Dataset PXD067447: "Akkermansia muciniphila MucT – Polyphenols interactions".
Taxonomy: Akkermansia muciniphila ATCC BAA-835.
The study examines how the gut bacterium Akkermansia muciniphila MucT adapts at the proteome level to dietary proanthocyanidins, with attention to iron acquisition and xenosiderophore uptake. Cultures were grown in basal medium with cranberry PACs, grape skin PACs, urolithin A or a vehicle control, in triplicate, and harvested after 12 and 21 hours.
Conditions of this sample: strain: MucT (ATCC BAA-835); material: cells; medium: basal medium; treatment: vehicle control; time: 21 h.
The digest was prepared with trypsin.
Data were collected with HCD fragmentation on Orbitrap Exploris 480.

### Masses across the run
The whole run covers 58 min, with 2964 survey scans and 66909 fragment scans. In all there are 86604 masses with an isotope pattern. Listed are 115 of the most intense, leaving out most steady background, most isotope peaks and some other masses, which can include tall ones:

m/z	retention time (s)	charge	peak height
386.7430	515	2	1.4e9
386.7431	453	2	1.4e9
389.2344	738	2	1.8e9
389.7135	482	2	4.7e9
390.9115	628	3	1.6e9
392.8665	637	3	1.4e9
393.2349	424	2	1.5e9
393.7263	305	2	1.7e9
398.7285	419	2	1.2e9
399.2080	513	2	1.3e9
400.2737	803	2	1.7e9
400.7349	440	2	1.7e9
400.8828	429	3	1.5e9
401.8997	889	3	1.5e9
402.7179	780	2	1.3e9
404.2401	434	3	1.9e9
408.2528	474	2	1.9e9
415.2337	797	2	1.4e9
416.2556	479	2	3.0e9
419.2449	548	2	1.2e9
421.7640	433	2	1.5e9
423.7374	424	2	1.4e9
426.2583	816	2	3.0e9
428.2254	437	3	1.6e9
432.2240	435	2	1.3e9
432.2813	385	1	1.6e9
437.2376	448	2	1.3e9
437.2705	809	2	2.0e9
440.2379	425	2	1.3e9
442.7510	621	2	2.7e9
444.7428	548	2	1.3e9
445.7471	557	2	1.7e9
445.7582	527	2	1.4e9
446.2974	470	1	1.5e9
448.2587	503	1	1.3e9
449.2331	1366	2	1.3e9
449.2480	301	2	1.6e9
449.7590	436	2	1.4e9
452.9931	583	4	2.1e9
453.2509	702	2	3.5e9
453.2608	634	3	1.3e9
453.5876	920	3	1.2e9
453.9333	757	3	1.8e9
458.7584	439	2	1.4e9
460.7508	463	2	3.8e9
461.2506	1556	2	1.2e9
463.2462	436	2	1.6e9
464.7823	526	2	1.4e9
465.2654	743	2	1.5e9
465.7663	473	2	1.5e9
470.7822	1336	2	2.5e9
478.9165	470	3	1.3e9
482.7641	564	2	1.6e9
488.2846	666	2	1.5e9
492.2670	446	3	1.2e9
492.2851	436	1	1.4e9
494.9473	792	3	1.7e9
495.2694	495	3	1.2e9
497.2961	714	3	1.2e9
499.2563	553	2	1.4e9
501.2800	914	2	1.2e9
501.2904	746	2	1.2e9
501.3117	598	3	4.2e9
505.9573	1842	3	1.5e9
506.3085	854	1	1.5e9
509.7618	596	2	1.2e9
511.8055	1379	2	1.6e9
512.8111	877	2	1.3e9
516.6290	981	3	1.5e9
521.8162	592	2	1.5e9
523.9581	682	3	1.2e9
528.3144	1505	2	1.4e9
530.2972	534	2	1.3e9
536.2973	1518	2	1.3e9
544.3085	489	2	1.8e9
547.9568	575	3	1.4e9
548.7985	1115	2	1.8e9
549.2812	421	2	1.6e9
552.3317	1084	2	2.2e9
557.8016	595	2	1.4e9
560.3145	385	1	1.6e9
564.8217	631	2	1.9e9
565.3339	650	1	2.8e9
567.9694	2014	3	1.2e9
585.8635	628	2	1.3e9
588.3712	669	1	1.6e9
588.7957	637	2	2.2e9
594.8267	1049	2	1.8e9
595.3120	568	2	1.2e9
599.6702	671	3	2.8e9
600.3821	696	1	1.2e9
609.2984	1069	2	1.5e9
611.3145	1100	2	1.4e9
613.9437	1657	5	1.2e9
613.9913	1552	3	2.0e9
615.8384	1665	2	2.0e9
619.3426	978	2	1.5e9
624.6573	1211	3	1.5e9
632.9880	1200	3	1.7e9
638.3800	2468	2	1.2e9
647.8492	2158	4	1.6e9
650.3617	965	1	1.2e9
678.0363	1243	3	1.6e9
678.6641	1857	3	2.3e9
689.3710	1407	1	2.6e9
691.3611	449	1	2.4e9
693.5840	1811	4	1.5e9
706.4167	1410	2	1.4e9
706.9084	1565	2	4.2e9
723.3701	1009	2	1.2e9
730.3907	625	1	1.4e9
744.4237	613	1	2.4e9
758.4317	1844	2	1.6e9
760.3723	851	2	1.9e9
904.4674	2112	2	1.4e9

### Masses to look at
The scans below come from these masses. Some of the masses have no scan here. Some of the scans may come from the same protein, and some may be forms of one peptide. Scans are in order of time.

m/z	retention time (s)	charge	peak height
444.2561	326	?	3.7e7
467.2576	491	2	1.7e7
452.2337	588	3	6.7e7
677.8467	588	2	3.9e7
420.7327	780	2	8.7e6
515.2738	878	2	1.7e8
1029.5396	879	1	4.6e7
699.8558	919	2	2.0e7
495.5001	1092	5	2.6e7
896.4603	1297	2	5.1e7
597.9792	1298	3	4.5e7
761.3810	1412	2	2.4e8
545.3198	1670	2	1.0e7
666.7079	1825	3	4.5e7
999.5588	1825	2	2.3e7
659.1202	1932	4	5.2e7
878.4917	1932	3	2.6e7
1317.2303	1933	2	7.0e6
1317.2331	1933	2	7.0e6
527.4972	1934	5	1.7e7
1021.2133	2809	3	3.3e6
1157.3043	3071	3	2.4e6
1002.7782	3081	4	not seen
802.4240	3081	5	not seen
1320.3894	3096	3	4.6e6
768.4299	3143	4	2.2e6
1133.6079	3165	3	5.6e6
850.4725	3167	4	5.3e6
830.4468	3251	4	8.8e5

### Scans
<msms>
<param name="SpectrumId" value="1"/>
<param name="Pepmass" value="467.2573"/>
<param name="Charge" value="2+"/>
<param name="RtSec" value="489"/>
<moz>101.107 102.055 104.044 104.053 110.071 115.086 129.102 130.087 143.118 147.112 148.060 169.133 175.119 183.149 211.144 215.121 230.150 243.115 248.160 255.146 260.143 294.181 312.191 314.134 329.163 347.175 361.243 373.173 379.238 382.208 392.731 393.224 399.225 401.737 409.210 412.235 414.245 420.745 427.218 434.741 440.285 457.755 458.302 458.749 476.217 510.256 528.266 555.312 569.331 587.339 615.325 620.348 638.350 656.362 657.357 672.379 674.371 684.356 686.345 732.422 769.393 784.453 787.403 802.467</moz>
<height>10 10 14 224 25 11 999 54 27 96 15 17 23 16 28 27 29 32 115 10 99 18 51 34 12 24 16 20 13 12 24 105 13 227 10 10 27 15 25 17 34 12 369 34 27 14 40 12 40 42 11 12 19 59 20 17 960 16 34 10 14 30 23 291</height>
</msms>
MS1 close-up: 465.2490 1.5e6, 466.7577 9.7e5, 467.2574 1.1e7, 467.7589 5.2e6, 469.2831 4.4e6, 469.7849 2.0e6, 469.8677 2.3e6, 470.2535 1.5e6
Assigned peaks: 147.11 = y1 +K, 248.16 = y2 +T, 361.24 = y3 +L, 587.34 = y5 +EP, 674.37 = y6 +S, 802.47 = y7 +K, 401.74 = y7²⁺, 260.14 = b2 +MK, 347.18 = b3 +S, 476.22 = b4 +E, 787.40 = b7 +PLT, 129.10 = y1-H2O, 130.09 = y1-NH3, 230.15 = y2-H2O, 440.29 = y4-H2O, 569.33 = y5-H2O, 656.36 = y6-H2O, 784.45 = y7-H2O, 392.73 = y7-H2O²⁺, 393.22 = y7-NH3²⁺, 243.12 = b2-NH3, 329.16 = b3-H2O, 769.39 = b7-H2O, 183.15 = int(PL-CO), 211.14 = int(PL), 294.18 = int(PLT-H2O), 312.19 = int(PLT), 314.13 = int(SEP), 427.22 = int(SEPL), 101.11 = immonium K, 102.06 = immonium E, 104.05 = immonium M
Peptide: MKSEPLTK (0.99)
Source protein: GCN5-related N-acetyltransferase (Amuc_1271, B2URL1)

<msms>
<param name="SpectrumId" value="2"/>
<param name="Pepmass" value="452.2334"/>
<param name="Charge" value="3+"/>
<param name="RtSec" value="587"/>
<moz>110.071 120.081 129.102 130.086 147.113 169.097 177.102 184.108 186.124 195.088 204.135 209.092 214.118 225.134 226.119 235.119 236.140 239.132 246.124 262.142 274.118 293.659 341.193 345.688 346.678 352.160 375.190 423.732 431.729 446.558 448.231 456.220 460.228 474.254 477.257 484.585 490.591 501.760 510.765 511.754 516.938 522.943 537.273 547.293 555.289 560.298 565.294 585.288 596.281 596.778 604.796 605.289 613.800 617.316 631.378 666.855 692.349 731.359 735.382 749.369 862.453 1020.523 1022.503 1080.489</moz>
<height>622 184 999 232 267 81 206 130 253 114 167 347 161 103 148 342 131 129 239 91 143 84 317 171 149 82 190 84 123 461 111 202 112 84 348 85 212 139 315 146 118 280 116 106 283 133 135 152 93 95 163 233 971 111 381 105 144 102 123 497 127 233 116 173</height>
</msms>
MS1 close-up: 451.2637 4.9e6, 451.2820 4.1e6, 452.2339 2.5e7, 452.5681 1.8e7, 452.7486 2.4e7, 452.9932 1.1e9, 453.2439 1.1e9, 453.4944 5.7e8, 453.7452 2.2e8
Assigned peaks: 147.11 = y1 +K, 262.14 = y2 +D, 537.27 = y4 +FQ, 1022.50 = y8, 511.75 = y8²⁺, 585.29 = y9²⁺ +F, 613.80 = y10²⁺ +G, 186.12 = b2 +KG, 604.80 = b10²⁺, 129.10 = y1-H2O, 130.09 = y1-NH3, 605.29 = y10-NH3²⁺, 169.10 = b2-NH3, 474.25 = b8-H2O²⁺, 596.28 = b10-NH3²⁺, 446.56 = precursor-NH3³⁺, 120.08 = immonium F, 596.78 = b10-NH3²⁺ M+1
Peptide: KGFNNTRFQDK (0.99)
Source protein: Large ribosomal subunit protein uL15 (rplO, B2UQM8)
Further peaks fit a co-eluting peptide: NKPHVNVGTIGHVDHGK (4+, m/z 452.99): 204.14 = y2, 341.19 = y3, 456.22 = y4, 477.26 = b4, 555.29 = y5, 692.35 = y6, 749.37 = y7, 862.45 = y8, 1020.52 = y10

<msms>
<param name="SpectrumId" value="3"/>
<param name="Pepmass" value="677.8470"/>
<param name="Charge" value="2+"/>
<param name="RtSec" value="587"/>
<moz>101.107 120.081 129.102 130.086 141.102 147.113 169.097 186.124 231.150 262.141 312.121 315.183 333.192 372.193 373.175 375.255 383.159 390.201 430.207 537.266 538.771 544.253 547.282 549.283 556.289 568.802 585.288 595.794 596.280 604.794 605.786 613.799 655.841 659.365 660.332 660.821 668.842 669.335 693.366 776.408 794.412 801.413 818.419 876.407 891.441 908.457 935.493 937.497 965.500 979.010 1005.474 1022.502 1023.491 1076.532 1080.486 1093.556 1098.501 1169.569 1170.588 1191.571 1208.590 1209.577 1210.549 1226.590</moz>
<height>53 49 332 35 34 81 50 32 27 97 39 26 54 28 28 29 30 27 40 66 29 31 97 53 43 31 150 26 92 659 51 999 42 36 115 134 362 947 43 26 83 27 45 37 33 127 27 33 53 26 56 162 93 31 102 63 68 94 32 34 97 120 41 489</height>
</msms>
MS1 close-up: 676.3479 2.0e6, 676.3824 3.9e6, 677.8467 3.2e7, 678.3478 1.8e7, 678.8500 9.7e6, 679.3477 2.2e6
The same neutral mass as scan 2, at another charge and at about the same time. Recurring here: scan 2's b2, b10²⁺, y1, y2, y4, y8, y9²⁺ and y10²⁺.
Assigned peaks: 147.11 = y1 +K, 262.14 = y2 +D, 390.20 = y3 +Q, 537.27 = y4 +F, 693.37 = y5 +R, 794.41 = y6 +T, 908.46 = y7 +N, 1022.50 = y8 +N, 1169.57 = y9 +F, 585.29 = y9²⁺, 1226.59 = y10 +G, 613.80 = y10²⁺, 186.12 = b2 +KG, 333.19 = b3 +F, 818.42 = b7, 965.50 = b8 +F, 1093.56 = b9 +Q, 547.28 = b9²⁺, 1208.59 = b10 +D, 604.79 = b10²⁺, 129.10 = y1-H2O, 130.09 = y1-NH3, 372.19 = y3-H2O, 373.18 = y3-NH3, 776.41 = y6-H2O, 891.44 = y7-NH3, 1005.47 = y8-NH3, 1209.58 = y10-NH3, 169.10 = b2-NH3, 315.18 = b3-H2O, 430.21 = b4-NH3, 544.25 = b5-NH3, 1076.53 = b9-NH3, 538.77 = b9-NH3²⁺, 595.79 = b10-H2O²⁺, 596.28 = b10-NH3²⁺, 101.11 = a1, 937.50 = a8, 668.84 = precursor-H2O²⁺, 669.34 = precursor-NH3²⁺, 120.08 = immonium F
Peptide: KGFNNTRFQDK (0.99)
Source protein: Large ribosomal subunit protein uL15 (rplO, B2UQM8)

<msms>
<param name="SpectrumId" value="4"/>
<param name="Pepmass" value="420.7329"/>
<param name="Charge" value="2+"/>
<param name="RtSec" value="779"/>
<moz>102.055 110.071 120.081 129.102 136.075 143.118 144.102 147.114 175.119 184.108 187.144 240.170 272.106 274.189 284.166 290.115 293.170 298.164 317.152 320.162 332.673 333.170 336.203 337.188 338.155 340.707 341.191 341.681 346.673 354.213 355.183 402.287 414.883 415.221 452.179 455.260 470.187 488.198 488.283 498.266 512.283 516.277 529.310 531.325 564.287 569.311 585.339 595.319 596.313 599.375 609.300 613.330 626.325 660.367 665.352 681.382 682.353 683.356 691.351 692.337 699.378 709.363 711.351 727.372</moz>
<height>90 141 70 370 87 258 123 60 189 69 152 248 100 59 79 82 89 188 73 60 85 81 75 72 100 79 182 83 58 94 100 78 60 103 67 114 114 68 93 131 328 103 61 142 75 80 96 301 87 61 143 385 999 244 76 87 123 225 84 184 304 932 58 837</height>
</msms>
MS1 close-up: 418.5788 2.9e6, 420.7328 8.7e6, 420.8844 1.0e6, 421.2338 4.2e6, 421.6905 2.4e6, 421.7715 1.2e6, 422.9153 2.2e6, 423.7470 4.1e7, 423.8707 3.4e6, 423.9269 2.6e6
Assigned peaks: none
Peptide: unassigned

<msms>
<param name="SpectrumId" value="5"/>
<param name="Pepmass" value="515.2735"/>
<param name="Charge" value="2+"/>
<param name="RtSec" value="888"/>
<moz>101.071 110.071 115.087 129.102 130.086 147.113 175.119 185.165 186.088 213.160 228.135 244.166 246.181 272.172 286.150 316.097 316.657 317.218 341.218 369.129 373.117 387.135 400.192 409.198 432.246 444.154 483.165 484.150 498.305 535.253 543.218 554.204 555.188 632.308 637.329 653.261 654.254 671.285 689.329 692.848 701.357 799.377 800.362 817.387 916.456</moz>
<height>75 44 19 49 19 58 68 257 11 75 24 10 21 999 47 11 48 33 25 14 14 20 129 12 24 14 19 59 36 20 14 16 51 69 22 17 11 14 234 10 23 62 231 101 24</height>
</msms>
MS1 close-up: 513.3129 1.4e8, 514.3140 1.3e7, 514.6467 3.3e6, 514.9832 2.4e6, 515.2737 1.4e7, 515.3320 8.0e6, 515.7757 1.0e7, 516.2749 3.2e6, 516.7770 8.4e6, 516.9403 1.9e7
Assigned peaks: 147.11 = y1 +K, 246.18 = y2 +V, 317.22 = y3 +A, 432.25 = y4 +D, 535.25 = y5 +C, 632.31 = y6 +P, 316.66 = y6²⁺, 689.33 = y7 +G, 817.39 = y8 +Q, 409.20 = y8²⁺, 916.46 = y9 +V, 213.16 = b2 +LV, 341.22 = b3 +Q, 129.10 = y1-H2O, 130.09 = y1-NH3, 799.38 = y8-H2O, 800.36 = y8-NH3, 400.19 = y8-H2O²⁺, 185.17 = a2, 186.09 = int(QG), 228.14 = int(VQ), 316.10 = int(PCD), 373.12 = int(GPCD), 387.14 = int(PCDA), 101.07 = immonium Q
Peptide: LVQGPCDAVK (0.99)
Source protein: Large ribosomal subunit protein uL15 (rplO, B2UQM8)

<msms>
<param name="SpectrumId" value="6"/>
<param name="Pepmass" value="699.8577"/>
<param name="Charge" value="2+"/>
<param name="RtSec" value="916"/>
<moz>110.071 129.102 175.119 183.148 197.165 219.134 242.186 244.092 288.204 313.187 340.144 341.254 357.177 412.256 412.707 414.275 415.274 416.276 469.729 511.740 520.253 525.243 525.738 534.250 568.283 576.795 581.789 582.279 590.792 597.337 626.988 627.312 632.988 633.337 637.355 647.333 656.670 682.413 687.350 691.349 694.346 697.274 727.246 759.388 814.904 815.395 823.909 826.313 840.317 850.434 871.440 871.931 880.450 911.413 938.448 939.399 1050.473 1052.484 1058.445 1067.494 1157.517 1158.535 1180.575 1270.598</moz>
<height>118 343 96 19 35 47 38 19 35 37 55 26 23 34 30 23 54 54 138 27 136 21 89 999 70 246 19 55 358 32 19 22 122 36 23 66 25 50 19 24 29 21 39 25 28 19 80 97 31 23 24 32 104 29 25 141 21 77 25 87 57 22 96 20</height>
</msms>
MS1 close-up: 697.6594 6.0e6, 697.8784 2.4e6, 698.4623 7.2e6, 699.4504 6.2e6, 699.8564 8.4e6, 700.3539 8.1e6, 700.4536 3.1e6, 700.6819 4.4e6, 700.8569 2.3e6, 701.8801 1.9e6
Assigned peaks: 219.13 = y2 +IS, 1157.52 = y10, 1270.60 = y11 +I, 242.19 = b2 +KI, 341.25 = b3 +V, 687.35 = b6 +CNE, 412.71 = b7²⁺ +H, 938.45 = b8 +N, 469.73 = b8²⁺, 1067.49 = b9 +E, 534.25 = b9²⁺, 1180.58 = b10 +I, 590.79 = b10²⁺, 647.33 = b11²⁺ +I, 694.35 = y6-H2O, 1050.47 = b9-NH3, 525.24 = b9-H2O²⁺, 525.74 = b9-NH3²⁺, 581.79 = b10-H2O²⁺, 582.28 = b10-NH3²⁺, 244.09 = int(NE), 357.18 = int(NEI), 110.07 = immonium H
Peptide: KIVCNEHNEIIS (0.99)
Source protein: Aspartate 1-decarboxylase (panD, B2UQ48)

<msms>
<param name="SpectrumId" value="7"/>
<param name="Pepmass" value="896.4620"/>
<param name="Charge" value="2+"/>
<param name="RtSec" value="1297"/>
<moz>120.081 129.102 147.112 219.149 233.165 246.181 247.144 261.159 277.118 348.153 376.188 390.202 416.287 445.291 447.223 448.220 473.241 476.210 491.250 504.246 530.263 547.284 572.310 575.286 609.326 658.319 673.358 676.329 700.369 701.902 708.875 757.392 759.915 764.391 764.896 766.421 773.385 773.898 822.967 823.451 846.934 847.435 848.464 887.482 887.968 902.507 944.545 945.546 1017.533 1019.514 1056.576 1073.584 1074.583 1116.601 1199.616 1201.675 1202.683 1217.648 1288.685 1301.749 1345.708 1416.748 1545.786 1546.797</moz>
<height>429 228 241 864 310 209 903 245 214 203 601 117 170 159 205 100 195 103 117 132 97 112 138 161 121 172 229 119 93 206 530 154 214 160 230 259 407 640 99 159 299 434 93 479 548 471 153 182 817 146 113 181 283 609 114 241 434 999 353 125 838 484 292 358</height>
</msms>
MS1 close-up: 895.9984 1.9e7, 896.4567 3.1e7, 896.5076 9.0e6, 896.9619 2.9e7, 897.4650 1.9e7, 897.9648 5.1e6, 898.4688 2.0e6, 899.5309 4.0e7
Assigned peaks: 147.11 = y1 +K, 445.29 = y4 +RAA, 902.51 = y8, 1017.53 = y9 +D, 1116.60 = y10 +V, 1217.65 = y11 +T, 609.33 = y11²⁺, 1288.69 = y12 +A, 1345.71 = y13 +G, 673.36 = y13²⁺, 1416.75 = y14 +A, 708.88 = y14²⁺, 1545.79 = y15 +E, 846.93 = y16²⁺ +F, 247.14 = b2 +VF, 376.19 = b3 +E, 447.22 = b4 +A, 504.25 = b5 +G, 575.29 = b6 +A, 676.33 = b7 +T, 129.10 = y1-H2O, 700.37 = y14-NH3²⁺, 764.39 = y15-H2O²⁺, 658.32 = b7-H2O, 757.39 = b8-H2O, 219.15 = a2, 547.28 = a6, 277.12 = int(FE), 348.15 = int(FEA), 120.08 = immonium F, 764.90 = y15-H2O²⁺ M+1, 847.44 = y16²⁺ M+1, 1546.80 = y15 M+1
Peptide: VFEAGATVDENTLRAAK (0.90)
Source protein: Large ribosomal subunit protein uL15 (rplO, B2UQM8)
Further peaks fit a co-eluting peptide: FLETVKEGDKVEGIVK (2+, m/z 896.00): 246.18 = y2, 261.16 = b2, 390.20 = b3, 416.29 = y4, 491.25 = b4, 944.55 = y9, 1073.58 = y10, 1201.68 = y11

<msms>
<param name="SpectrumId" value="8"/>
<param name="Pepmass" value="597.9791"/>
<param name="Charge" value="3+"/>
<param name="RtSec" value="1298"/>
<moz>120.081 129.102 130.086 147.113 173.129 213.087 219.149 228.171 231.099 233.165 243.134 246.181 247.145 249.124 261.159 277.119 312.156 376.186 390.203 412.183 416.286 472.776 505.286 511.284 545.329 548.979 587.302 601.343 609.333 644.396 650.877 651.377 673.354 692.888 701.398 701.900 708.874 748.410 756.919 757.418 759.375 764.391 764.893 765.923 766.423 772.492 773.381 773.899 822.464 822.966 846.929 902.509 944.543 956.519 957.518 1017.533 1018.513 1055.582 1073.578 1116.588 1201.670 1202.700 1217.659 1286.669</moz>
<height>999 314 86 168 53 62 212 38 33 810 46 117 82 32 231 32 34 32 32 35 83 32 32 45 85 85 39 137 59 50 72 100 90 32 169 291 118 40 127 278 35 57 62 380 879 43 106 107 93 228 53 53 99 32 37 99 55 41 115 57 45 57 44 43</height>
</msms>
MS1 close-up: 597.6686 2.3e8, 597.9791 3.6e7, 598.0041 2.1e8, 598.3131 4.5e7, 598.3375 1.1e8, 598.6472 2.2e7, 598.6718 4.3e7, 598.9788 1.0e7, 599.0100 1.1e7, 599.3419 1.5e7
The same neutral mass as scan 7, at another charge and at about the same time. Shared peaks include scan 7's y8, y9, y10, y11, y11²⁺, y13²⁺, y14²⁺ and y16²⁺.
Assigned peaks: 147.11 = y1 +K, 902.51 = y8, 1017.53 = y9 +D, 1116.59 = y10 +V, 1217.66 = y11 +T, 609.33 = y11²⁺, 673.35 = y13²⁺ +GA, 708.87 = y14²⁺ +A, 846.93 = y16²⁺ +FE, 247.15 = b2 +VF, 376.19 = b3 +E, 129.10 = y1-H2O, 130.09 = y1-NH3, 764.39 = y15-H2O²⁺, 764.89 = y15-NH3²⁺, 219.15 = a2, 120.08 = immonium F
Peptide: VFEAGATVDENTLRAAK (0.99)
Source protein: Large ribosomal subunit protein uL15 (rplO, B2UQM8)
Further peaks fit a co-eluting peptide: FLETVKEGDKVEGIVK (3+, m/z 597.67): 246.18 = y2, 261.16 = b2, 390.20 = b3, 416.29 = y4, 545.33 = y5, 644.40 = y6, 772.49 = y7, 944.54 = y9, 1073.58 = y10, 1201.67 = y11

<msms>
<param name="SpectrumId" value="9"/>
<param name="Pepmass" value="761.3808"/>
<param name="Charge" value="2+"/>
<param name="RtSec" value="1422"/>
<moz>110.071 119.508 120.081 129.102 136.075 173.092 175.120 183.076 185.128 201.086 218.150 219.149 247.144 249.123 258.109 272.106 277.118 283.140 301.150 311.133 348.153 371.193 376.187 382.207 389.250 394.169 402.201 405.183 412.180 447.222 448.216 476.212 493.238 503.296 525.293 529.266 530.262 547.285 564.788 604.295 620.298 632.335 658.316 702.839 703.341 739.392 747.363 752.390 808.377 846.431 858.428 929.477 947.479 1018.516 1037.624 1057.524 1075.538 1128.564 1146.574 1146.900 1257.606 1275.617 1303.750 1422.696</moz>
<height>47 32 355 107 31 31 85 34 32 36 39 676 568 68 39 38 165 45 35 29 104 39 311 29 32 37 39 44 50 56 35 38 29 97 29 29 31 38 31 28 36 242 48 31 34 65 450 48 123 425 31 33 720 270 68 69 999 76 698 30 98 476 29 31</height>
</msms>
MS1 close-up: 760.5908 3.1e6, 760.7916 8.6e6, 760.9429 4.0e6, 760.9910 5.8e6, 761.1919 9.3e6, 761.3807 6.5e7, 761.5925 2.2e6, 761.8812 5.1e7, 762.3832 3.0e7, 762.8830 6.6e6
Compared with scan 7, this peptide measures about 270.16 Da lighter. Recurring here: scan 7's b2, b3 and b4. Moved by the same mass: that scan's y8 to 632.34 (y5 here), y9 to 747.36 (y6 here), y10 to 846.43 (y7 here), y11 to 947.48 (y8 here), y12 to 1018.52 (y9 here).
Assigned peaks: 175.12 = y1 +R, 389.25 = y3 +TL, 503.30 = y4 +N, 632.34 = y5 +E, 747.36 = y6 +D, 846.43 = y7 +V, 947.48 = y8 +T, 1018.52 = y9 +A, 1075.54 = y10 +G, 1146.57 = y11 +A, 1275.62 = y12 +E, 1422.70 = y13 +F, 247.14 = b2 +VF, 376.19 = b3 +E, 447.22 = b4 +A, 929.48 = y8-H2O, 1057.52 = y10-H2O, 529.27 = y10-H2O²⁺, 1128.56 = y11-H2O, 564.79 = y11-H2O²⁺, 1257.61 = y12-H2O, 702.84 = y13-H2O²⁺, 658.32 = b7-H2O, 219.15 = a2, 173.09 = int(AT), 183.08 = int(EA-H2O), 201.09 = int(EA), 249.12 = int(FE-CO), 258.11 = int(EAG), 277.12 = int(FE), 301.15 = int(AGAT), 348.15 = int(FEA), 120.08 = immonium F, 703.34 = y13-H2O²⁺ M+1
Peptide: VFEAGATVDENTLR (0.99)
Source protein: Large ribosomal subunit protein uL15 (rplO, B2UQM8)

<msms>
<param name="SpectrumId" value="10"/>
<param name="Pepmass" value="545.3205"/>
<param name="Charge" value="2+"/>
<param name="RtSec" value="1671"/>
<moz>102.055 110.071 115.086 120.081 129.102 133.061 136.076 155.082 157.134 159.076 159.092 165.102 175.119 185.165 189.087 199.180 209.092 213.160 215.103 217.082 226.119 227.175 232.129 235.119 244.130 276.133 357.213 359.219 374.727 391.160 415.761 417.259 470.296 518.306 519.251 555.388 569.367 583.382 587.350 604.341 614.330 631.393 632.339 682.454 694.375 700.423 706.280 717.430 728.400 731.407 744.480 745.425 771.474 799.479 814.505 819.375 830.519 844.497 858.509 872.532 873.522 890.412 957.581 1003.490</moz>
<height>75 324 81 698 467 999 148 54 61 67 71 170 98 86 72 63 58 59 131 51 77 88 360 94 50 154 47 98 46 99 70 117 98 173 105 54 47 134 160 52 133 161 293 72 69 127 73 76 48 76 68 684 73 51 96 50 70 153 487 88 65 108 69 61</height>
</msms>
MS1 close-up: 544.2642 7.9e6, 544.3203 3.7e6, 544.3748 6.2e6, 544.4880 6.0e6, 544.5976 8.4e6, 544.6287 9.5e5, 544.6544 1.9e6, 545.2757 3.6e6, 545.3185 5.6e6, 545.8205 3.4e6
Assigned peaks: 133.06 = y1 +N, 232.13 = y2 +V, 814.51 = y7, 276.13 = b2 +FQ, 391.16 = b3 +D, 519.25 = b4 +K, 632.34 = b5 +I, 745.43 = b6 +L, 858.51 = b7 +I, 957.58 = b8 +V, 215.10 = y2-NH3, 682.45 = y6-NH3, 614.33 = b5-H2O, 728.40 = b6-NH3, 604.34 = a5, 717.43 = a6, 185.17 = int(IV-CO), 199.18 = int(IL-CO), 213.16 = int(IV), 227.18 = int(IL), 244.13 = int(DK), 357.21 = int(DKI), 470.30 = int(DKIL), 120.08 = immonium F
Peptide: FQDKILIVN (0.99)
Source protein: Large ribosomal subunit protein uL15 (rplO, B2UQM8)

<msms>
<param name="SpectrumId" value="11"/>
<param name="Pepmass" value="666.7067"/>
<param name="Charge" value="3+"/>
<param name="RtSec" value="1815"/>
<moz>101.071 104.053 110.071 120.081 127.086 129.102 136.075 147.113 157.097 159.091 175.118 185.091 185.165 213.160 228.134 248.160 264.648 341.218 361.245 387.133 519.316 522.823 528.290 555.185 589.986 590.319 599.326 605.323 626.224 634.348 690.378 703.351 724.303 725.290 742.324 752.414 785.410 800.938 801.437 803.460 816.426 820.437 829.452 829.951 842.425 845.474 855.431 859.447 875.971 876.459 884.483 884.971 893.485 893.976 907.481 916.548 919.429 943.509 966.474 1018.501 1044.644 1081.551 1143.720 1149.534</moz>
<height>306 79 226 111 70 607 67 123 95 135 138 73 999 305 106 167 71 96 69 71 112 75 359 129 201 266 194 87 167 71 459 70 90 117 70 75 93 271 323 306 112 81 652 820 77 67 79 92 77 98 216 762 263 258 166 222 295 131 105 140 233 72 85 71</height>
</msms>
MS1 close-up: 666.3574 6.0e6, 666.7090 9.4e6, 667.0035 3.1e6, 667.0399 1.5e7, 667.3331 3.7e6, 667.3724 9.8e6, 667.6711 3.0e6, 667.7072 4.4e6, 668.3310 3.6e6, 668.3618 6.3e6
Against scan 5, this peptide measures about 968.57 Da heavier. Shared peaks include scan 5's b2, b3 and y1. Moved by the same mass, divided by the ion's charge: that scan's y6²⁺ to 800.94 (y15²⁺ here), y8²⁺ to 893.49 (y17²⁺ here).
Assigned peaks: 147.11 = y1 +K, 248.16 = y2 +T, 361.25 = y3 +L, 519.32 = y5 +GT, 690.38 = y7 +GN, 803.46 = y8 +L, 916.55 = y9 +L, 1044.64 = y10 +K, 522.82 = y10²⁺, 1143.72 = y11 +V, 752.41 = y14²⁺ +C(+71.04)DA, 800.94 = y15²⁺ +P, 829.45 = y16²⁺ +G, 893.49 = y17²⁺ +Q, 213.16 = b2 +LV, 341.22 = b3 +Q, 875.97 = b17²⁺, 129.10 = y1-H2O, 820.44 = y16-H2O²⁺, 884.48 = y17-H2O²⁺, 884.97 = y17-NH3²⁺, 185.17 = a2, 228.13 = int(VQ), 387.13 = int(PC(+71.04)D), 101.07 = immonium Q, 801.44 = y15²⁺ M+1, 829.95 = y16²⁺ M+1
Peptide: LVQGPC(+71.04)DAVKLLGNGTLTK (0.70)
Source protein: Large ribosomal subunit protein uL15 (rplO, B2UQM8), if the peptide is right

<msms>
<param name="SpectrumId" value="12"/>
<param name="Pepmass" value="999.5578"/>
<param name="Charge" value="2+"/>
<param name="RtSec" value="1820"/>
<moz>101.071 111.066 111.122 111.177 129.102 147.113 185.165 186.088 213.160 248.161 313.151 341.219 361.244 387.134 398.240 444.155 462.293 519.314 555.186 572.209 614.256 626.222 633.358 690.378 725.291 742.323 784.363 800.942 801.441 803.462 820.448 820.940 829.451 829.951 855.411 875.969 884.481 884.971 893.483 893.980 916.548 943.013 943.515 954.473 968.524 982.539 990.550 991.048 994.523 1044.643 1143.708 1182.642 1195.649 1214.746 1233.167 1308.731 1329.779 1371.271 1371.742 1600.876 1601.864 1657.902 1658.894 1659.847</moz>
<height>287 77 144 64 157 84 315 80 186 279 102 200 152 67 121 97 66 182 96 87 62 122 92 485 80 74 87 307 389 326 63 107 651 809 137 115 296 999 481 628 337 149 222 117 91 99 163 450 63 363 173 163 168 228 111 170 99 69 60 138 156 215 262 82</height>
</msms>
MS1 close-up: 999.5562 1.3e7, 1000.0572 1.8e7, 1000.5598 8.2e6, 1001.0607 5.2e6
Relative to scan 5, the neutral mass is about 968.57 Da heavier. Recurring here: scan 5's b2, b3 and y1. Moved by the same mass, divided by the ion's charge: that scan's y2 to 1214.75 (y12 here), y6 to 1600.88 (y15 here), y6²⁺ to 800.94 (y15²⁺ here), y7 to 1657.90 (y16 here), y8²⁺ to 893.48 (y17²⁺ here).
Assigned peaks: 147.11 = y1 +K, 248.16 = y2 +T, 361.24 = y3 +L, 462.29 = y4 +T, 519.31 = y5 +G, 633.36 = y6 +N, 690.38 = y7 +G, 803.46 = y8 +L, 916.55 = y9 +L, 1044.64 = y10 +K, 1143.71 = y11 +V, 1214.75 = y12 +A, 1329.78 = y13 +D, 1600.88 = y15 +PC(+71.04), 800.94 = y15²⁺, 1657.90 = y16 +G, 829.45 = y16²⁺, 893.48 = y17²⁺ +Q, 943.01 = y18²⁺ +V, 213.16 = b2 +LV, 341.22 = b3 +Q, 398.24 = b4 +G, 784.36 = b7 +PC(+71.04)D, 855.41 = b8 +A, 954.47 = b9 +V, 1195.65 = b11 +KL, 1308.73 = b12 +L, 129.10 = y1-H2O, 820.45 = y16-H2O²⁺, 820.94 = y16-NH3²⁺, 884.48 = y17-H2O²⁺, 884.97 = y17-NH3²⁺, 185.17 = a2, 990.55 = precursor-H2O²⁺, 991.05 = precursor-NH3²⁺, 186.09 = int(QG), 387.13 = int(PC(+71.04)D), 444.16 = int(GPC(+71.04)D), 101.07 = immonium Q, 801.44 = y15²⁺ M+1, 829.95 = y16²⁺ M+1, 893.98 = y17²⁺ M+1, 943.52 = y18²⁺ M+1, 1658.89 = y16 M+1
Peptide: LVQGPC(+71.04)DAVKLLGNGTLTK (0.75)
Source protein: Large ribosomal subunit protein uL15 (rplO, B2UQM8), if the peptide is right

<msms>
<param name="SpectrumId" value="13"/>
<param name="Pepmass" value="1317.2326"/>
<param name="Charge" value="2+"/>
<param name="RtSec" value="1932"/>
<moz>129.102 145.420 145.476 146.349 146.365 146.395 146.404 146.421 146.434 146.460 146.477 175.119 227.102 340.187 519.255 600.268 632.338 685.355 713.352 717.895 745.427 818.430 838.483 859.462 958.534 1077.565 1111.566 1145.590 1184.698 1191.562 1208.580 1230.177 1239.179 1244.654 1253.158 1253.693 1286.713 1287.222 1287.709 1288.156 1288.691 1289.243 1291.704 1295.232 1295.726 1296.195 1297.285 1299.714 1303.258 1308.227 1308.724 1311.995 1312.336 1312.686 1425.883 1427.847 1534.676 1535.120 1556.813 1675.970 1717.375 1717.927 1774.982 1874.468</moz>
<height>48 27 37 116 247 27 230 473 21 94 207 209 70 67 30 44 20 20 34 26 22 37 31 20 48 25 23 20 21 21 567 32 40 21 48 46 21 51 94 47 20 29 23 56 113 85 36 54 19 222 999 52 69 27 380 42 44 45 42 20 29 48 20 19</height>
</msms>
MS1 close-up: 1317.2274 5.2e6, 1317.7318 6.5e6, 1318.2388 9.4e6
Against scan 3, this peptide measures about 1278.77 Da heavier. The peaks in common include scan 3's b7 and b10. Shifted by that mass: that scan's y1 to 1425.88 (y12 here).
Assigned peaks: 175.12 = y1 +R, 632.34 = y5, 745.43 = y6 +L, 859.46 = y7 +N, 958.53 = y8 +V, 1184.70 = y10 +LI, 1425.88 = y12 +KI, 818.43 = b7, 1208.58 = b10 +FQD, 838.48 = b14²⁺, 1774.98 = b15 +V, 1230.18 = b21²⁺, 1244.65 = y21-NH3²⁺, 1191.56 = b10-NH3, 1308.23 = precursor-H2O²⁺, 1308.72 = precursor-NH3²⁺, 519.26 = int(FQDK)
Peptide: KGFNNTRFQDKILIVNLSQLER (0.90)
Source protein: Large ribosomal subunit protein uL15 (rplO, B2UQM8)

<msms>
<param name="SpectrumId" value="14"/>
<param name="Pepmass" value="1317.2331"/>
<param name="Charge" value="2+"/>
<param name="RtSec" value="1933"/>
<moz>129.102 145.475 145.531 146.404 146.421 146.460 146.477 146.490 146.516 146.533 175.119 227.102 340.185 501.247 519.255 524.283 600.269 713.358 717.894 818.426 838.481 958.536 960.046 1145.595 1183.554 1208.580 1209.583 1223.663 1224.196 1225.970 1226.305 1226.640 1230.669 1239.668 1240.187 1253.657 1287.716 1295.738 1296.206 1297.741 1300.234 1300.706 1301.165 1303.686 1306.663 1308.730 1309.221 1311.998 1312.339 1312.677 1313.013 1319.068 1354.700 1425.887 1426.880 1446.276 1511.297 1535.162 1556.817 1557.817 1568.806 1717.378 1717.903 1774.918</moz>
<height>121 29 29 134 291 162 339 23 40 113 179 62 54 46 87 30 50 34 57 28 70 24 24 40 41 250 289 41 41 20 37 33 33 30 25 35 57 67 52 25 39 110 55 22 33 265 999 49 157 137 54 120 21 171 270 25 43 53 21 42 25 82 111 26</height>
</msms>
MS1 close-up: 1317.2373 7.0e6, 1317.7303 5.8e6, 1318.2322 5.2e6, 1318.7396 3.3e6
Same precursor as scan 13 and at about the same time. Recurring here: that scan's b7, b10, b14²⁺, y1, y8 and y12.
Assigned peaks: 175.12 = y1 +R, 958.54 = y8, 1425.89 = y12, 818.43 = b7, 1208.58 = b10 +FQD, 838.48 = b14²⁺, 1308.73 = precursor-NH3²⁺, 1209.58 = b10 M+1, 1426.88 = y12 M+1
Peptide: KGFNNTRFQDKILIVNLSQLER (0.60)
Source protein: Large ribosomal subunit protein uL15 (rplO, B2UQM8), if the peptide is right

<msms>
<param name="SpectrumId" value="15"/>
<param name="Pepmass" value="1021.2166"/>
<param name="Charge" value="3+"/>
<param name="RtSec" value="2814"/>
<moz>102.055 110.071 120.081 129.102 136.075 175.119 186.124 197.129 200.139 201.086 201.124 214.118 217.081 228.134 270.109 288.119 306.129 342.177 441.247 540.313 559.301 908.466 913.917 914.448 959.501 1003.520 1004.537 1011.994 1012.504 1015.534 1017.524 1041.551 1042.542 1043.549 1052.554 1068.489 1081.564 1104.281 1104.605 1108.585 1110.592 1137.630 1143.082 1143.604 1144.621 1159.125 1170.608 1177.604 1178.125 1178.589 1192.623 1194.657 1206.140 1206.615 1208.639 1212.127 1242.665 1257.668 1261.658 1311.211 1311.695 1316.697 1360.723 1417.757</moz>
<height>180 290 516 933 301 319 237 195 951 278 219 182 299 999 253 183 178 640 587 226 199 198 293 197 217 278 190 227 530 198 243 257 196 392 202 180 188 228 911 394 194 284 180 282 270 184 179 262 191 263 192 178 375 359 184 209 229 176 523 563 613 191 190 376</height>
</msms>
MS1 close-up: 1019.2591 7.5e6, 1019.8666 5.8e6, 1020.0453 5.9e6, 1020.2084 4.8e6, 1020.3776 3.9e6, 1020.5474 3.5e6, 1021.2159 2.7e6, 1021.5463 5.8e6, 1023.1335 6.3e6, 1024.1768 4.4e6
Assigned peaks: 306.13 = y3 +SEA, 1004.54 = y11, 1212.13 = y24²⁺, 1261.66 = y25²⁺ +V, 1311.21 = y26²⁺ +V, 1360.72 = y27²⁺ +V, 1417.76 = y28²⁺ +N, 228.13 = b2 +NL, 342.18 = b3 +N, 441.25 = b4 +V, 540.31 = b5 +V, 1316.70 = b13, 201.09 = y2-H2O, 288.12 = y3-H2O, 200.14 = a2, 1015.53 = precursor-NH3³⁺, 102.06 = immonium E, 120.08 = immonium F
Peptide: NLNVVVDFVSASAREKVTQAGGTVTVLSEA (0.90)
Source protein: Large ribosomal subunit protein uL15 (rplO, B2UQM8)

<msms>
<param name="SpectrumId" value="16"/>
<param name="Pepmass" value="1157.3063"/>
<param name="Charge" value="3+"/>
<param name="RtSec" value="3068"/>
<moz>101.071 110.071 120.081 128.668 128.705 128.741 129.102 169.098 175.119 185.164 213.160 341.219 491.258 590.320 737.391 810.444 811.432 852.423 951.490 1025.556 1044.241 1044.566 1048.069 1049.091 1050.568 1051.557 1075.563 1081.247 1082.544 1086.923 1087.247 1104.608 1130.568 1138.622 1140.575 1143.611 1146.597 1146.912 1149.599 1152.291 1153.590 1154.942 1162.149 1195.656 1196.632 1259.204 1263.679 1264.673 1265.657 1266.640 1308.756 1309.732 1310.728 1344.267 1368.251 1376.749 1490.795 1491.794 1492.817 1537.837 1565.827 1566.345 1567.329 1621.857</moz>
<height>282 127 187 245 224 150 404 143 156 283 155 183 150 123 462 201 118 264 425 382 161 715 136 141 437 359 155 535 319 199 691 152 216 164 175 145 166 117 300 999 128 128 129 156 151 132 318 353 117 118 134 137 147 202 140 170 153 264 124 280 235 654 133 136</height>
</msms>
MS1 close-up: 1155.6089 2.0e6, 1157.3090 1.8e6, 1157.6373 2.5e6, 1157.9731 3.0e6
Assigned peaks: 175.12 = y1 +R, 491.26 = y5, 590.32 = y6 +V, 737.39 = y7 +F, 852.42 = y8 +D, 951.49 = y9 +V, 1050.57 = y10 +V, 1263.68 = y12 +NV, 1376.75 = y13 +L, 1490.80 = y14 +N, 213.16 = b2 +LV, 341.22 = b3 +Q, 1195.66 = b11, 1308.76 = b12 +L, 1309.73 = b25²⁺, 1044.57 = y20-NH3²⁺, 810.44 = b16-H2O²⁺, 185.16 = a2, 101.07 = immonium Q, 120.08 = immonium F, 1264.67 = y12 M+1, 1491.79 = y14 M+1
Peptide: LVQGPC(+71.04)DAVKLLGNGTLTKNLNVVVDFVSASAR (0.35)
Source protein: Large ribosomal subunit protein uL15 (rplO, B2UQM8), if the peptide is right

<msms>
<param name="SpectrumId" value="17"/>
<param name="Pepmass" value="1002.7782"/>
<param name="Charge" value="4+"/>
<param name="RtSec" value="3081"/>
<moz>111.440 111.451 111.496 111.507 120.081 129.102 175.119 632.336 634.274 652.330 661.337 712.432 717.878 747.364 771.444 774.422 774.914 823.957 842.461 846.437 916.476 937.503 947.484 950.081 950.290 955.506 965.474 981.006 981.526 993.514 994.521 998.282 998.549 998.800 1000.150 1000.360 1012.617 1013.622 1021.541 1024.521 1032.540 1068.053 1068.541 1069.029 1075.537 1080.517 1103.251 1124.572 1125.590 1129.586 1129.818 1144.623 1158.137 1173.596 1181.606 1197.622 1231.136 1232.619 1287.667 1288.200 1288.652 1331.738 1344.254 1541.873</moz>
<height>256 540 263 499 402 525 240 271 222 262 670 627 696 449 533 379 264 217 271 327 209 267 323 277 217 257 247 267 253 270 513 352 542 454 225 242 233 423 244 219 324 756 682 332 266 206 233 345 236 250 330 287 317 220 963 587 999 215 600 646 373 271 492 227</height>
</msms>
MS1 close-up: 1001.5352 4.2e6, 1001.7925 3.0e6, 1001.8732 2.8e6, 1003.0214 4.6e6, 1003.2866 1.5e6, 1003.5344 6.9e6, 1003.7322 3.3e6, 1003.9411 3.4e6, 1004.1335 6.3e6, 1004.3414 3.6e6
Compared with scan 9, the neutral mass is about 2486.34 Da heavier. Shared peaks include that scan's y1, y5, y6, y7, y8 and y10.
Assigned peaks: 175.12 = y1 +R, 632.34 = y5, 747.36 = y6 +D, 846.44 = y7 +V, 947.48 = y8 +T, 1075.54 = y10 +GA, 1024.52 = y18²⁺, 1068.05 = y19²⁺ +S, 1124.57 = y20²⁺ +L, 1181.61 = y21²⁺ +N, 1231.14 = y22²⁺ +V, 1287.67 = y23²⁺ +I, 965.47 = b8, 661.34 = b11²⁺ +DKI, 717.88 = b12²⁺ +L, 774.42 = b13²⁺ +I, 823.96 = b14²⁺ +V, 652.33 = b11-H2O²⁺, 998.28 = precursor-H2O⁴⁺, 120.08 = immonium F
Peptide: GFNNTRFQDKILIVNLSQLERVFEAGATVDENTLR (0.90)
Source protein: Large ribosomal subunit protein uL15 (rplO, B2UQM8)

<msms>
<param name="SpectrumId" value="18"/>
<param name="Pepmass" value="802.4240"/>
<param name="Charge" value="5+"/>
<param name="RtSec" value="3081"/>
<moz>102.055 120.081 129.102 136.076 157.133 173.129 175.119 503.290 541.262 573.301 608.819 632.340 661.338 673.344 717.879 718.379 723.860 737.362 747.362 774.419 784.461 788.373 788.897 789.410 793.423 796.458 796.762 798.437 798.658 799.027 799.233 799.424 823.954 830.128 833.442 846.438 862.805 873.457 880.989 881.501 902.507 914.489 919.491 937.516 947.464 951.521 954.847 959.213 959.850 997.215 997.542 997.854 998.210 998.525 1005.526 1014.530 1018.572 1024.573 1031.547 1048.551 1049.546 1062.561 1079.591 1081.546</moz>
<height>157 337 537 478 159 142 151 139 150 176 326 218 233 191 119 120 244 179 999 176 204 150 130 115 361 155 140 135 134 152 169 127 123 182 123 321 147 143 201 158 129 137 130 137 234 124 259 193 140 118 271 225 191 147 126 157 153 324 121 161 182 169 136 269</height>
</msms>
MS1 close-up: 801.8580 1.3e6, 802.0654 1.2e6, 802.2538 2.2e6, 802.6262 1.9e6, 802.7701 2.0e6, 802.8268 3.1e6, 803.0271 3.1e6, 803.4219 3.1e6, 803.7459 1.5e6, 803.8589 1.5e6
Same neutral mass as scan 17, in a different charge state and at about the same time. Recurring here: scan 17's b12²⁺, b13²⁺, b14²⁺, y1, y5, y6, y7 and y8.
Assigned peaks: 175.12 = y1 +R, 503.29 = y4 +NTL, 632.34 = y5 +E, 747.36 = y6 +D, 846.44 = y7 +V, 947.46 = y8 +T, 661.34 = b11²⁺, 717.88 = b12²⁺ +L, 774.42 = b13²⁺ +I, 823.95 = b14²⁺ +V, 880.99 = b15²⁺ +N, 937.52 = b16²⁺ +L, 862.81 = b22³⁺, 954.85 = b24³⁺ +FE, 997.54 = b26³⁺ +AG, 799.03 = precursor-NH3⁵⁺, 102.06 = immonium E, 120.08 = immonium F, 718.38 = b12²⁺ M+1, 799.23 = precursor-NH3⁵⁺ M+1
Peptide: GFNNTRFQDKILIVNLSQLERVFEAGATVDENTLR (0.90)
Source protein: Large ribosomal subunit protein uL15 (rplO, B2UQM8)

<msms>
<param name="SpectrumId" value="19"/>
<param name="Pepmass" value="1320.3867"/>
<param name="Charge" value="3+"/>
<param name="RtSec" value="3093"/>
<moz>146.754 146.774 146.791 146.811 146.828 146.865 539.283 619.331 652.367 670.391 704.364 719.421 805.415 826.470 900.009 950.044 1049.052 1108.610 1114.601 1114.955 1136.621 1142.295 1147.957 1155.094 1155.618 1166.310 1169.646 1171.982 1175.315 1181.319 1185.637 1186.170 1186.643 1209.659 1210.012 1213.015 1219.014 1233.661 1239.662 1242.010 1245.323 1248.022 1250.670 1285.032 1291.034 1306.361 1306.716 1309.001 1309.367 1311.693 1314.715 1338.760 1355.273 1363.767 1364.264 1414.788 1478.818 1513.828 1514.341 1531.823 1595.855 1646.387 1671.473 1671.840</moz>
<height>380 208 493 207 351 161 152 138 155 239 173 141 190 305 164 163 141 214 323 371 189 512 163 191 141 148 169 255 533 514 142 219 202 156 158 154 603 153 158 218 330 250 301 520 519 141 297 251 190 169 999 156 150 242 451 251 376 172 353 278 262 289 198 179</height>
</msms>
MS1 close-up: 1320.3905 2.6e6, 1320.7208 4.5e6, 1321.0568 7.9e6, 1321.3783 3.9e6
Assigned peaks: 619.33 = y6, 1338.76 = b13, 719.42 = b14²⁺ +V, 826.47 = b16²⁺ +VD, 900.01 = b17²⁺ +F, 1185.64 = b23²⁺, 1363.77 = b26²⁺ +EKV, 1513.83 = b29²⁺ +TQA, 539.28 = b6-NH3, 652.37 = b7-NH3, 1355.27 = b26-NH3²⁺, 1314.72 = precursor-NH3³⁺, 1364.26 = b26²⁺ M+1, 1514.34 = b29²⁺ M+1
Peptide: LLGNGTLTKNLNVVVDFVSASAREKVTQAGGTVTVLSEA (0.60)
Source protein: Large ribosomal subunit protein uL15 (rplO, B2UQM8), if the peptide is right

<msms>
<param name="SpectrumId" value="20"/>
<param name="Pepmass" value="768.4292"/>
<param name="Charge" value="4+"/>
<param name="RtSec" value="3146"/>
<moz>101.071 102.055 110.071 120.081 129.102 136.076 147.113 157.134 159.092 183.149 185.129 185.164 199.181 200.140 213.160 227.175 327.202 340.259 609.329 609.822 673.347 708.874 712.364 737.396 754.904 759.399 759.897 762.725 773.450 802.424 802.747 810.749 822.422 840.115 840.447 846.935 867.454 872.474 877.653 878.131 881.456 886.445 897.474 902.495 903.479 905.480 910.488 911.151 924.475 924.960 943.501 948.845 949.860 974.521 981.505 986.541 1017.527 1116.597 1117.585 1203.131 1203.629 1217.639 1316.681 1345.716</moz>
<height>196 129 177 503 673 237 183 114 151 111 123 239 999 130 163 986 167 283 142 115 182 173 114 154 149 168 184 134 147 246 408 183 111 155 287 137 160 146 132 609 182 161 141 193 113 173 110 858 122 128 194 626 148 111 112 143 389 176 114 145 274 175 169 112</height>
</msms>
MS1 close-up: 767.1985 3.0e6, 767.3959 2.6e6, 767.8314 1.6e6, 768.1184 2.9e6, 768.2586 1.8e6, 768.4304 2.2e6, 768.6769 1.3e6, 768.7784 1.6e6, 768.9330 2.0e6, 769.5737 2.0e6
Compared with scan 8, this peptide measures about 1278.77 Da heavier. The peaks in common include that scan's y8, y9, y10, y11, y11²⁺, y13²⁺, y14²⁺ and y16²⁺.
Assigned peaks: 147.11 = y1 +K, 773.45 = y7, 902.50 = y8 +E, 1017.53 = y9 +D, 1116.60 = y10 +V, 1217.64 = y11 +T, 609.33 = y11²⁺, 1345.72 = y13 +GA, 673.35 = y13²⁺, 708.87 = y14²⁺ +A, 846.94 = y16²⁺ +FE, 974.52 = y18²⁺ +RV, 1203.13 = y22²⁺, 802.42 = y22³⁺, 840.12 = y23³⁺ +L, 1316.68 = y24²⁺ +N, 878.13 = y24³⁺, 911.15 = y25³⁺ +V, 948.85 = y26³⁺ +I, 986.54 = y27³⁺ +L, 227.18 = b2 +IL, 340.26 = b3 +I, 129.10 = y1-H2O, 200.14 = y2-H2O, 199.18 = a2, 185.16 = int(IV-CO), 213.16 = int(IV), 327.20 = int(IVN), 101.07 = immonium Q, 102.06 = immonium E, 120.08 = immonium F, 840.45 = y23³⁺ M+1, 1203.63 = y22²⁺ M+1
Peptide: ILIVNLSQLERVFEAGATVDENTLRAAK (0.99)
Source protein: Large ribosomal subunit protein uL15 (rplO, B2UQM8)

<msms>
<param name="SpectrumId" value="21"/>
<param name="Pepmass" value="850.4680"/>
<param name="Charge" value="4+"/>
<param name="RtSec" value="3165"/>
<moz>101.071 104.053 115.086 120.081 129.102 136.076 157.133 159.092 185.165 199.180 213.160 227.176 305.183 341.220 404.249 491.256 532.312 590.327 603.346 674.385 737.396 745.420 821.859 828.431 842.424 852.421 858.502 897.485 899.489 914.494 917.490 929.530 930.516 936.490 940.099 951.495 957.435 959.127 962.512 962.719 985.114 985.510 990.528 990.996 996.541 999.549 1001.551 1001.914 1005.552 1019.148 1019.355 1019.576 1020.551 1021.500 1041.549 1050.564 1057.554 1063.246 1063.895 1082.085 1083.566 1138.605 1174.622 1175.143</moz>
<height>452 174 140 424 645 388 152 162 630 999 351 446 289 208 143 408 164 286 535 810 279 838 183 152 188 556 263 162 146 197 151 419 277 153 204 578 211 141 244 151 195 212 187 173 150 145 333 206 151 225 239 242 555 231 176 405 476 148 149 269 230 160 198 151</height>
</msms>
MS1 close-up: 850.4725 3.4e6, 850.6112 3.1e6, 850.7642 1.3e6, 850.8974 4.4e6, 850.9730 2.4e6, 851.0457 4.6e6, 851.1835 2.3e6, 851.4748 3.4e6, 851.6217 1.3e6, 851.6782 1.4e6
Assigned peaks: 491.26 = y5, 590.33 = y6 +V, 737.40 = y7 +F, 852.42 = y8 +D, 951.50 = y9 +V, 1050.56 = y10 +V, 213.16 = b2 +LV, 341.22 = b3 +Q, 1175.14 = b23²⁺, 185.17 = a2, 101.07 = immonium Q, 120.08 = immonium F
Peptide: LVQGPCDAVKLLGNGTLTKNLNVVVDFVSASAR (0.90)
Source protein: Large ribosomal subunit protein uL15 (rplO, B2UQM8)

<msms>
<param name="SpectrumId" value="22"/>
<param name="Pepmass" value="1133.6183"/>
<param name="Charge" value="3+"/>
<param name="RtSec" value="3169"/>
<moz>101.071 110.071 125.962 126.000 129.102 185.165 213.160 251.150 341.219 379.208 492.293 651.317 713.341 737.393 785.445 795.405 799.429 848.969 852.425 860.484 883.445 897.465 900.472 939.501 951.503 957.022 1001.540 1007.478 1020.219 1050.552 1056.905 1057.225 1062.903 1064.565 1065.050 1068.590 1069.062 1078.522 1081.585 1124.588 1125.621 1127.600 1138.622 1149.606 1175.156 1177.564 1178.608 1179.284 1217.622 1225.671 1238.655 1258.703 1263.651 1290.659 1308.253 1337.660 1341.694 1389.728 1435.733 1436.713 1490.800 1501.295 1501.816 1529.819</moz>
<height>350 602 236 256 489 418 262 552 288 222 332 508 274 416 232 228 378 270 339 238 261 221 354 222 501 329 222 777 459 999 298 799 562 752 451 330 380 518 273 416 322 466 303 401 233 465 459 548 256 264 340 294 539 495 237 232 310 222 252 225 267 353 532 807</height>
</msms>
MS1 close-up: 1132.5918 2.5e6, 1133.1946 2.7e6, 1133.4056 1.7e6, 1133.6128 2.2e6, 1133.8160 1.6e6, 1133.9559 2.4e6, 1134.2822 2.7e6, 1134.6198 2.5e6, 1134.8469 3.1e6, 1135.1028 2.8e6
The same neutral mass as scan 21, at another charge and at about the same time. Shared peaks include scan 21's b2, b3, b23²⁺, y7, y8, y9 and y10.
Assigned peaks: 737.39 = y7, 852.43 = y8 +D, 951.50 = y9 +V, 1050.55 = y10 +V, 1149.61 = y11 +V, 1263.65 = y12 +N, 1490.80 = y14 +NL, 860.48 = y16²⁺ +TK, 1081.59 = y21²⁺, 1258.70 = y24²⁺ +KLL, 1308.25 = y25²⁺ +V, 1501.30 = y29²⁺, 1529.82 = y30²⁺ +G, 1020.22 = y30³⁺, 1062.90 = y31³⁺ +Q, 213.16 = b2 +LV, 341.22 = b3 +Q, 713.34 = b7, 883.45 = b9 +AV, 1068.59 = b21²⁺, 1125.62 = b22²⁺ +N, 1175.16 = b23²⁺ +V, 185.17 = a2, 1127.60 = precursor-H2O³⁺, 101.07 = immonium Q
Peptide: LVQGPCDAVKLLGNGTLTKNLNVVVDFVSASAR (0.90)
Source protein: Large ribosomal subunit protein uL15 (rplO, B2UQM8)

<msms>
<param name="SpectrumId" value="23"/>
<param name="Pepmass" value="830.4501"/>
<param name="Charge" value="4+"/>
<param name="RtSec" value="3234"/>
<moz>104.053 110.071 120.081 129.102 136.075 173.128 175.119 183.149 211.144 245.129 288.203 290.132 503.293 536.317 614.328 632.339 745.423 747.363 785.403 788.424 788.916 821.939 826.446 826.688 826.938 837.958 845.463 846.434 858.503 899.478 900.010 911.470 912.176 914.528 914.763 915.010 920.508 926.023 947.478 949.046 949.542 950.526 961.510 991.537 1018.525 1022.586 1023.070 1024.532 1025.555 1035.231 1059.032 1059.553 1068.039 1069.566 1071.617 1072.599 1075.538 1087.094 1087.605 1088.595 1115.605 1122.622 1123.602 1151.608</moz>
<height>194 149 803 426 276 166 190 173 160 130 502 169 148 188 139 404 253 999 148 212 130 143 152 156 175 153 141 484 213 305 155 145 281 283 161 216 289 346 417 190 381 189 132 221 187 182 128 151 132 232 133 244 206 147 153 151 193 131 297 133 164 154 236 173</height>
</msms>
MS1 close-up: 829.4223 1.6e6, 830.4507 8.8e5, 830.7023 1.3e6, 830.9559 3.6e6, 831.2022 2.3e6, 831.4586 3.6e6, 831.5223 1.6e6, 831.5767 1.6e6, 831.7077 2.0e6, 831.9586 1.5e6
Compared with scan 18, this peptide measures about 689.31 Da lighter. Shared peaks include that scan's y1, y4, y6, y7 and y8.
Assigned peaks: 175.12 = y1 +R, 288.20 = y2 +L, 503.29 = y4 +NT, 747.36 = y6 +DE, 846.43 = y7 +V, 947.48 = y8 +T, 1018.53 = y9 +A, 1075.54 = y10 +G, 1024.53 = y18²⁺, 1068.04 = y19²⁺ +S, 632.34 = b5, 745.42 = b6 +L, 858.50 = b7 +I, 1071.62 = b9 +VN, 536.32 = b9²⁺, 949.05 = b16²⁺, 1022.59 = b17²⁺ +F, 1087.09 = b18²⁺ +E, 1122.62 = b19²⁺ +A, 1059.03 = y19-H2O²⁺, 614.33 = b5-H2O, 120.08 = immonium F, 949.54 = b16²⁺ M+1, 1087.61 = b18²⁺ M+1
Peptide: FQDKILIVNLSQLERVFEAGATVDENTLR (0.99)
Source protein: Large ribosomal subunit protein uL15 (rplO, B2UQM8)

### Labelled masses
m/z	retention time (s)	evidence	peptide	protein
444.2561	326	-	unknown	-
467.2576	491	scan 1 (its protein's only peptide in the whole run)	MKSEPLTK	GCN5-related N-acetyltransferase (B2URL1) (rests on one peptide)
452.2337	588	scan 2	KGFNNTRFQDK	rplO
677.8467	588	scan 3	KGFNNTRFQDK	rplO
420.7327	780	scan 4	unknown	-
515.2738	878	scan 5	LVQGPCDAVK	rplO
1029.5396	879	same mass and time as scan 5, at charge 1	LVQGPCDAVK	rplO
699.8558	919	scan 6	KIVCNEHNEIIS	panD
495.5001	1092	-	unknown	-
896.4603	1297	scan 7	VFEAGATVDENTLRAAK	rplO
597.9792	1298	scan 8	VFEAGATVDENTLRAAK	rplO
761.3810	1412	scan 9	VFEAGATVDENTLR	rplO
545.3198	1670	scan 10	FQDKILIVN	rplO
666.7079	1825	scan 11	LVQGPC(+71.04)DAVKLLGNGTLTK (uncertain)	rplO, if the peptide is right
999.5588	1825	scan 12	LVQGPC(+71.04)DAVKLLGNGTLTK (uncertain)	rplO, if the peptide is right
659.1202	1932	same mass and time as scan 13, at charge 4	KGFNNTRFQDKILIVNLSQLER	rplO
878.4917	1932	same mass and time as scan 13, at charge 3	KGFNNTRFQDKILIVNLSQLER	rplO
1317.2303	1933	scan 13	KGFNNTRFQDKILIVNLSQLER	rplO
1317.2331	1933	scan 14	KGFNNTRFQDKILIVNLSQLER (uncertain)	rplO, if the peptide is right
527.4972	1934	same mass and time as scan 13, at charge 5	KGFNNTRFQDKILIVNLSQLER	rplO
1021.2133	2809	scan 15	NLNVVVDFVSASAREKVTQAGGTVTVLSEA	rplO
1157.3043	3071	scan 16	LVQGPC(+71.04)DAVKLLGNGTLTKNLNVVVDFVSASAR (only a guess)	rplO, if the peptide is right
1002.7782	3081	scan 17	GFNNTRFQDKILIVNLSQLERVFEAGATVDENTLR	rplO
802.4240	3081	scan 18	GFNNTRFQDKILIVNLSQLERVFEAGATVDENTLR	rplO
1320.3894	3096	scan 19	LLGNGTLTKNLNVVVDFVSASAREKVTQAGGTVTVLSEA (uncertain)	rplO, if the peptide is right
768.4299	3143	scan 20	ILIVNLSQLERVFEAGATVDENTLRAAK	rplO
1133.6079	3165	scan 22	LVQGPCDAVKLLGNGTLTKNLNVVVDFVSASAR	rplO
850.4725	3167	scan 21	LVQGPCDAVKLLGNGTLTKNLNVVVDFVSASAR	rplO
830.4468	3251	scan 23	FQDKILIVNLSQLERVFEAGATVDENTLR	rplO

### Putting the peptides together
- Scans 2, 3, 5, 7, 8, 9, 10, 13, 15, 17, 18, 20, 21, 22 and 23: 11 peptides of Large ribosomal subunit protein uL15 (rplO, B2UQM8). These scans cover residues 65-152 of its 152 residues. Scans 11, 12, 14, 16 and 19 may belong here too.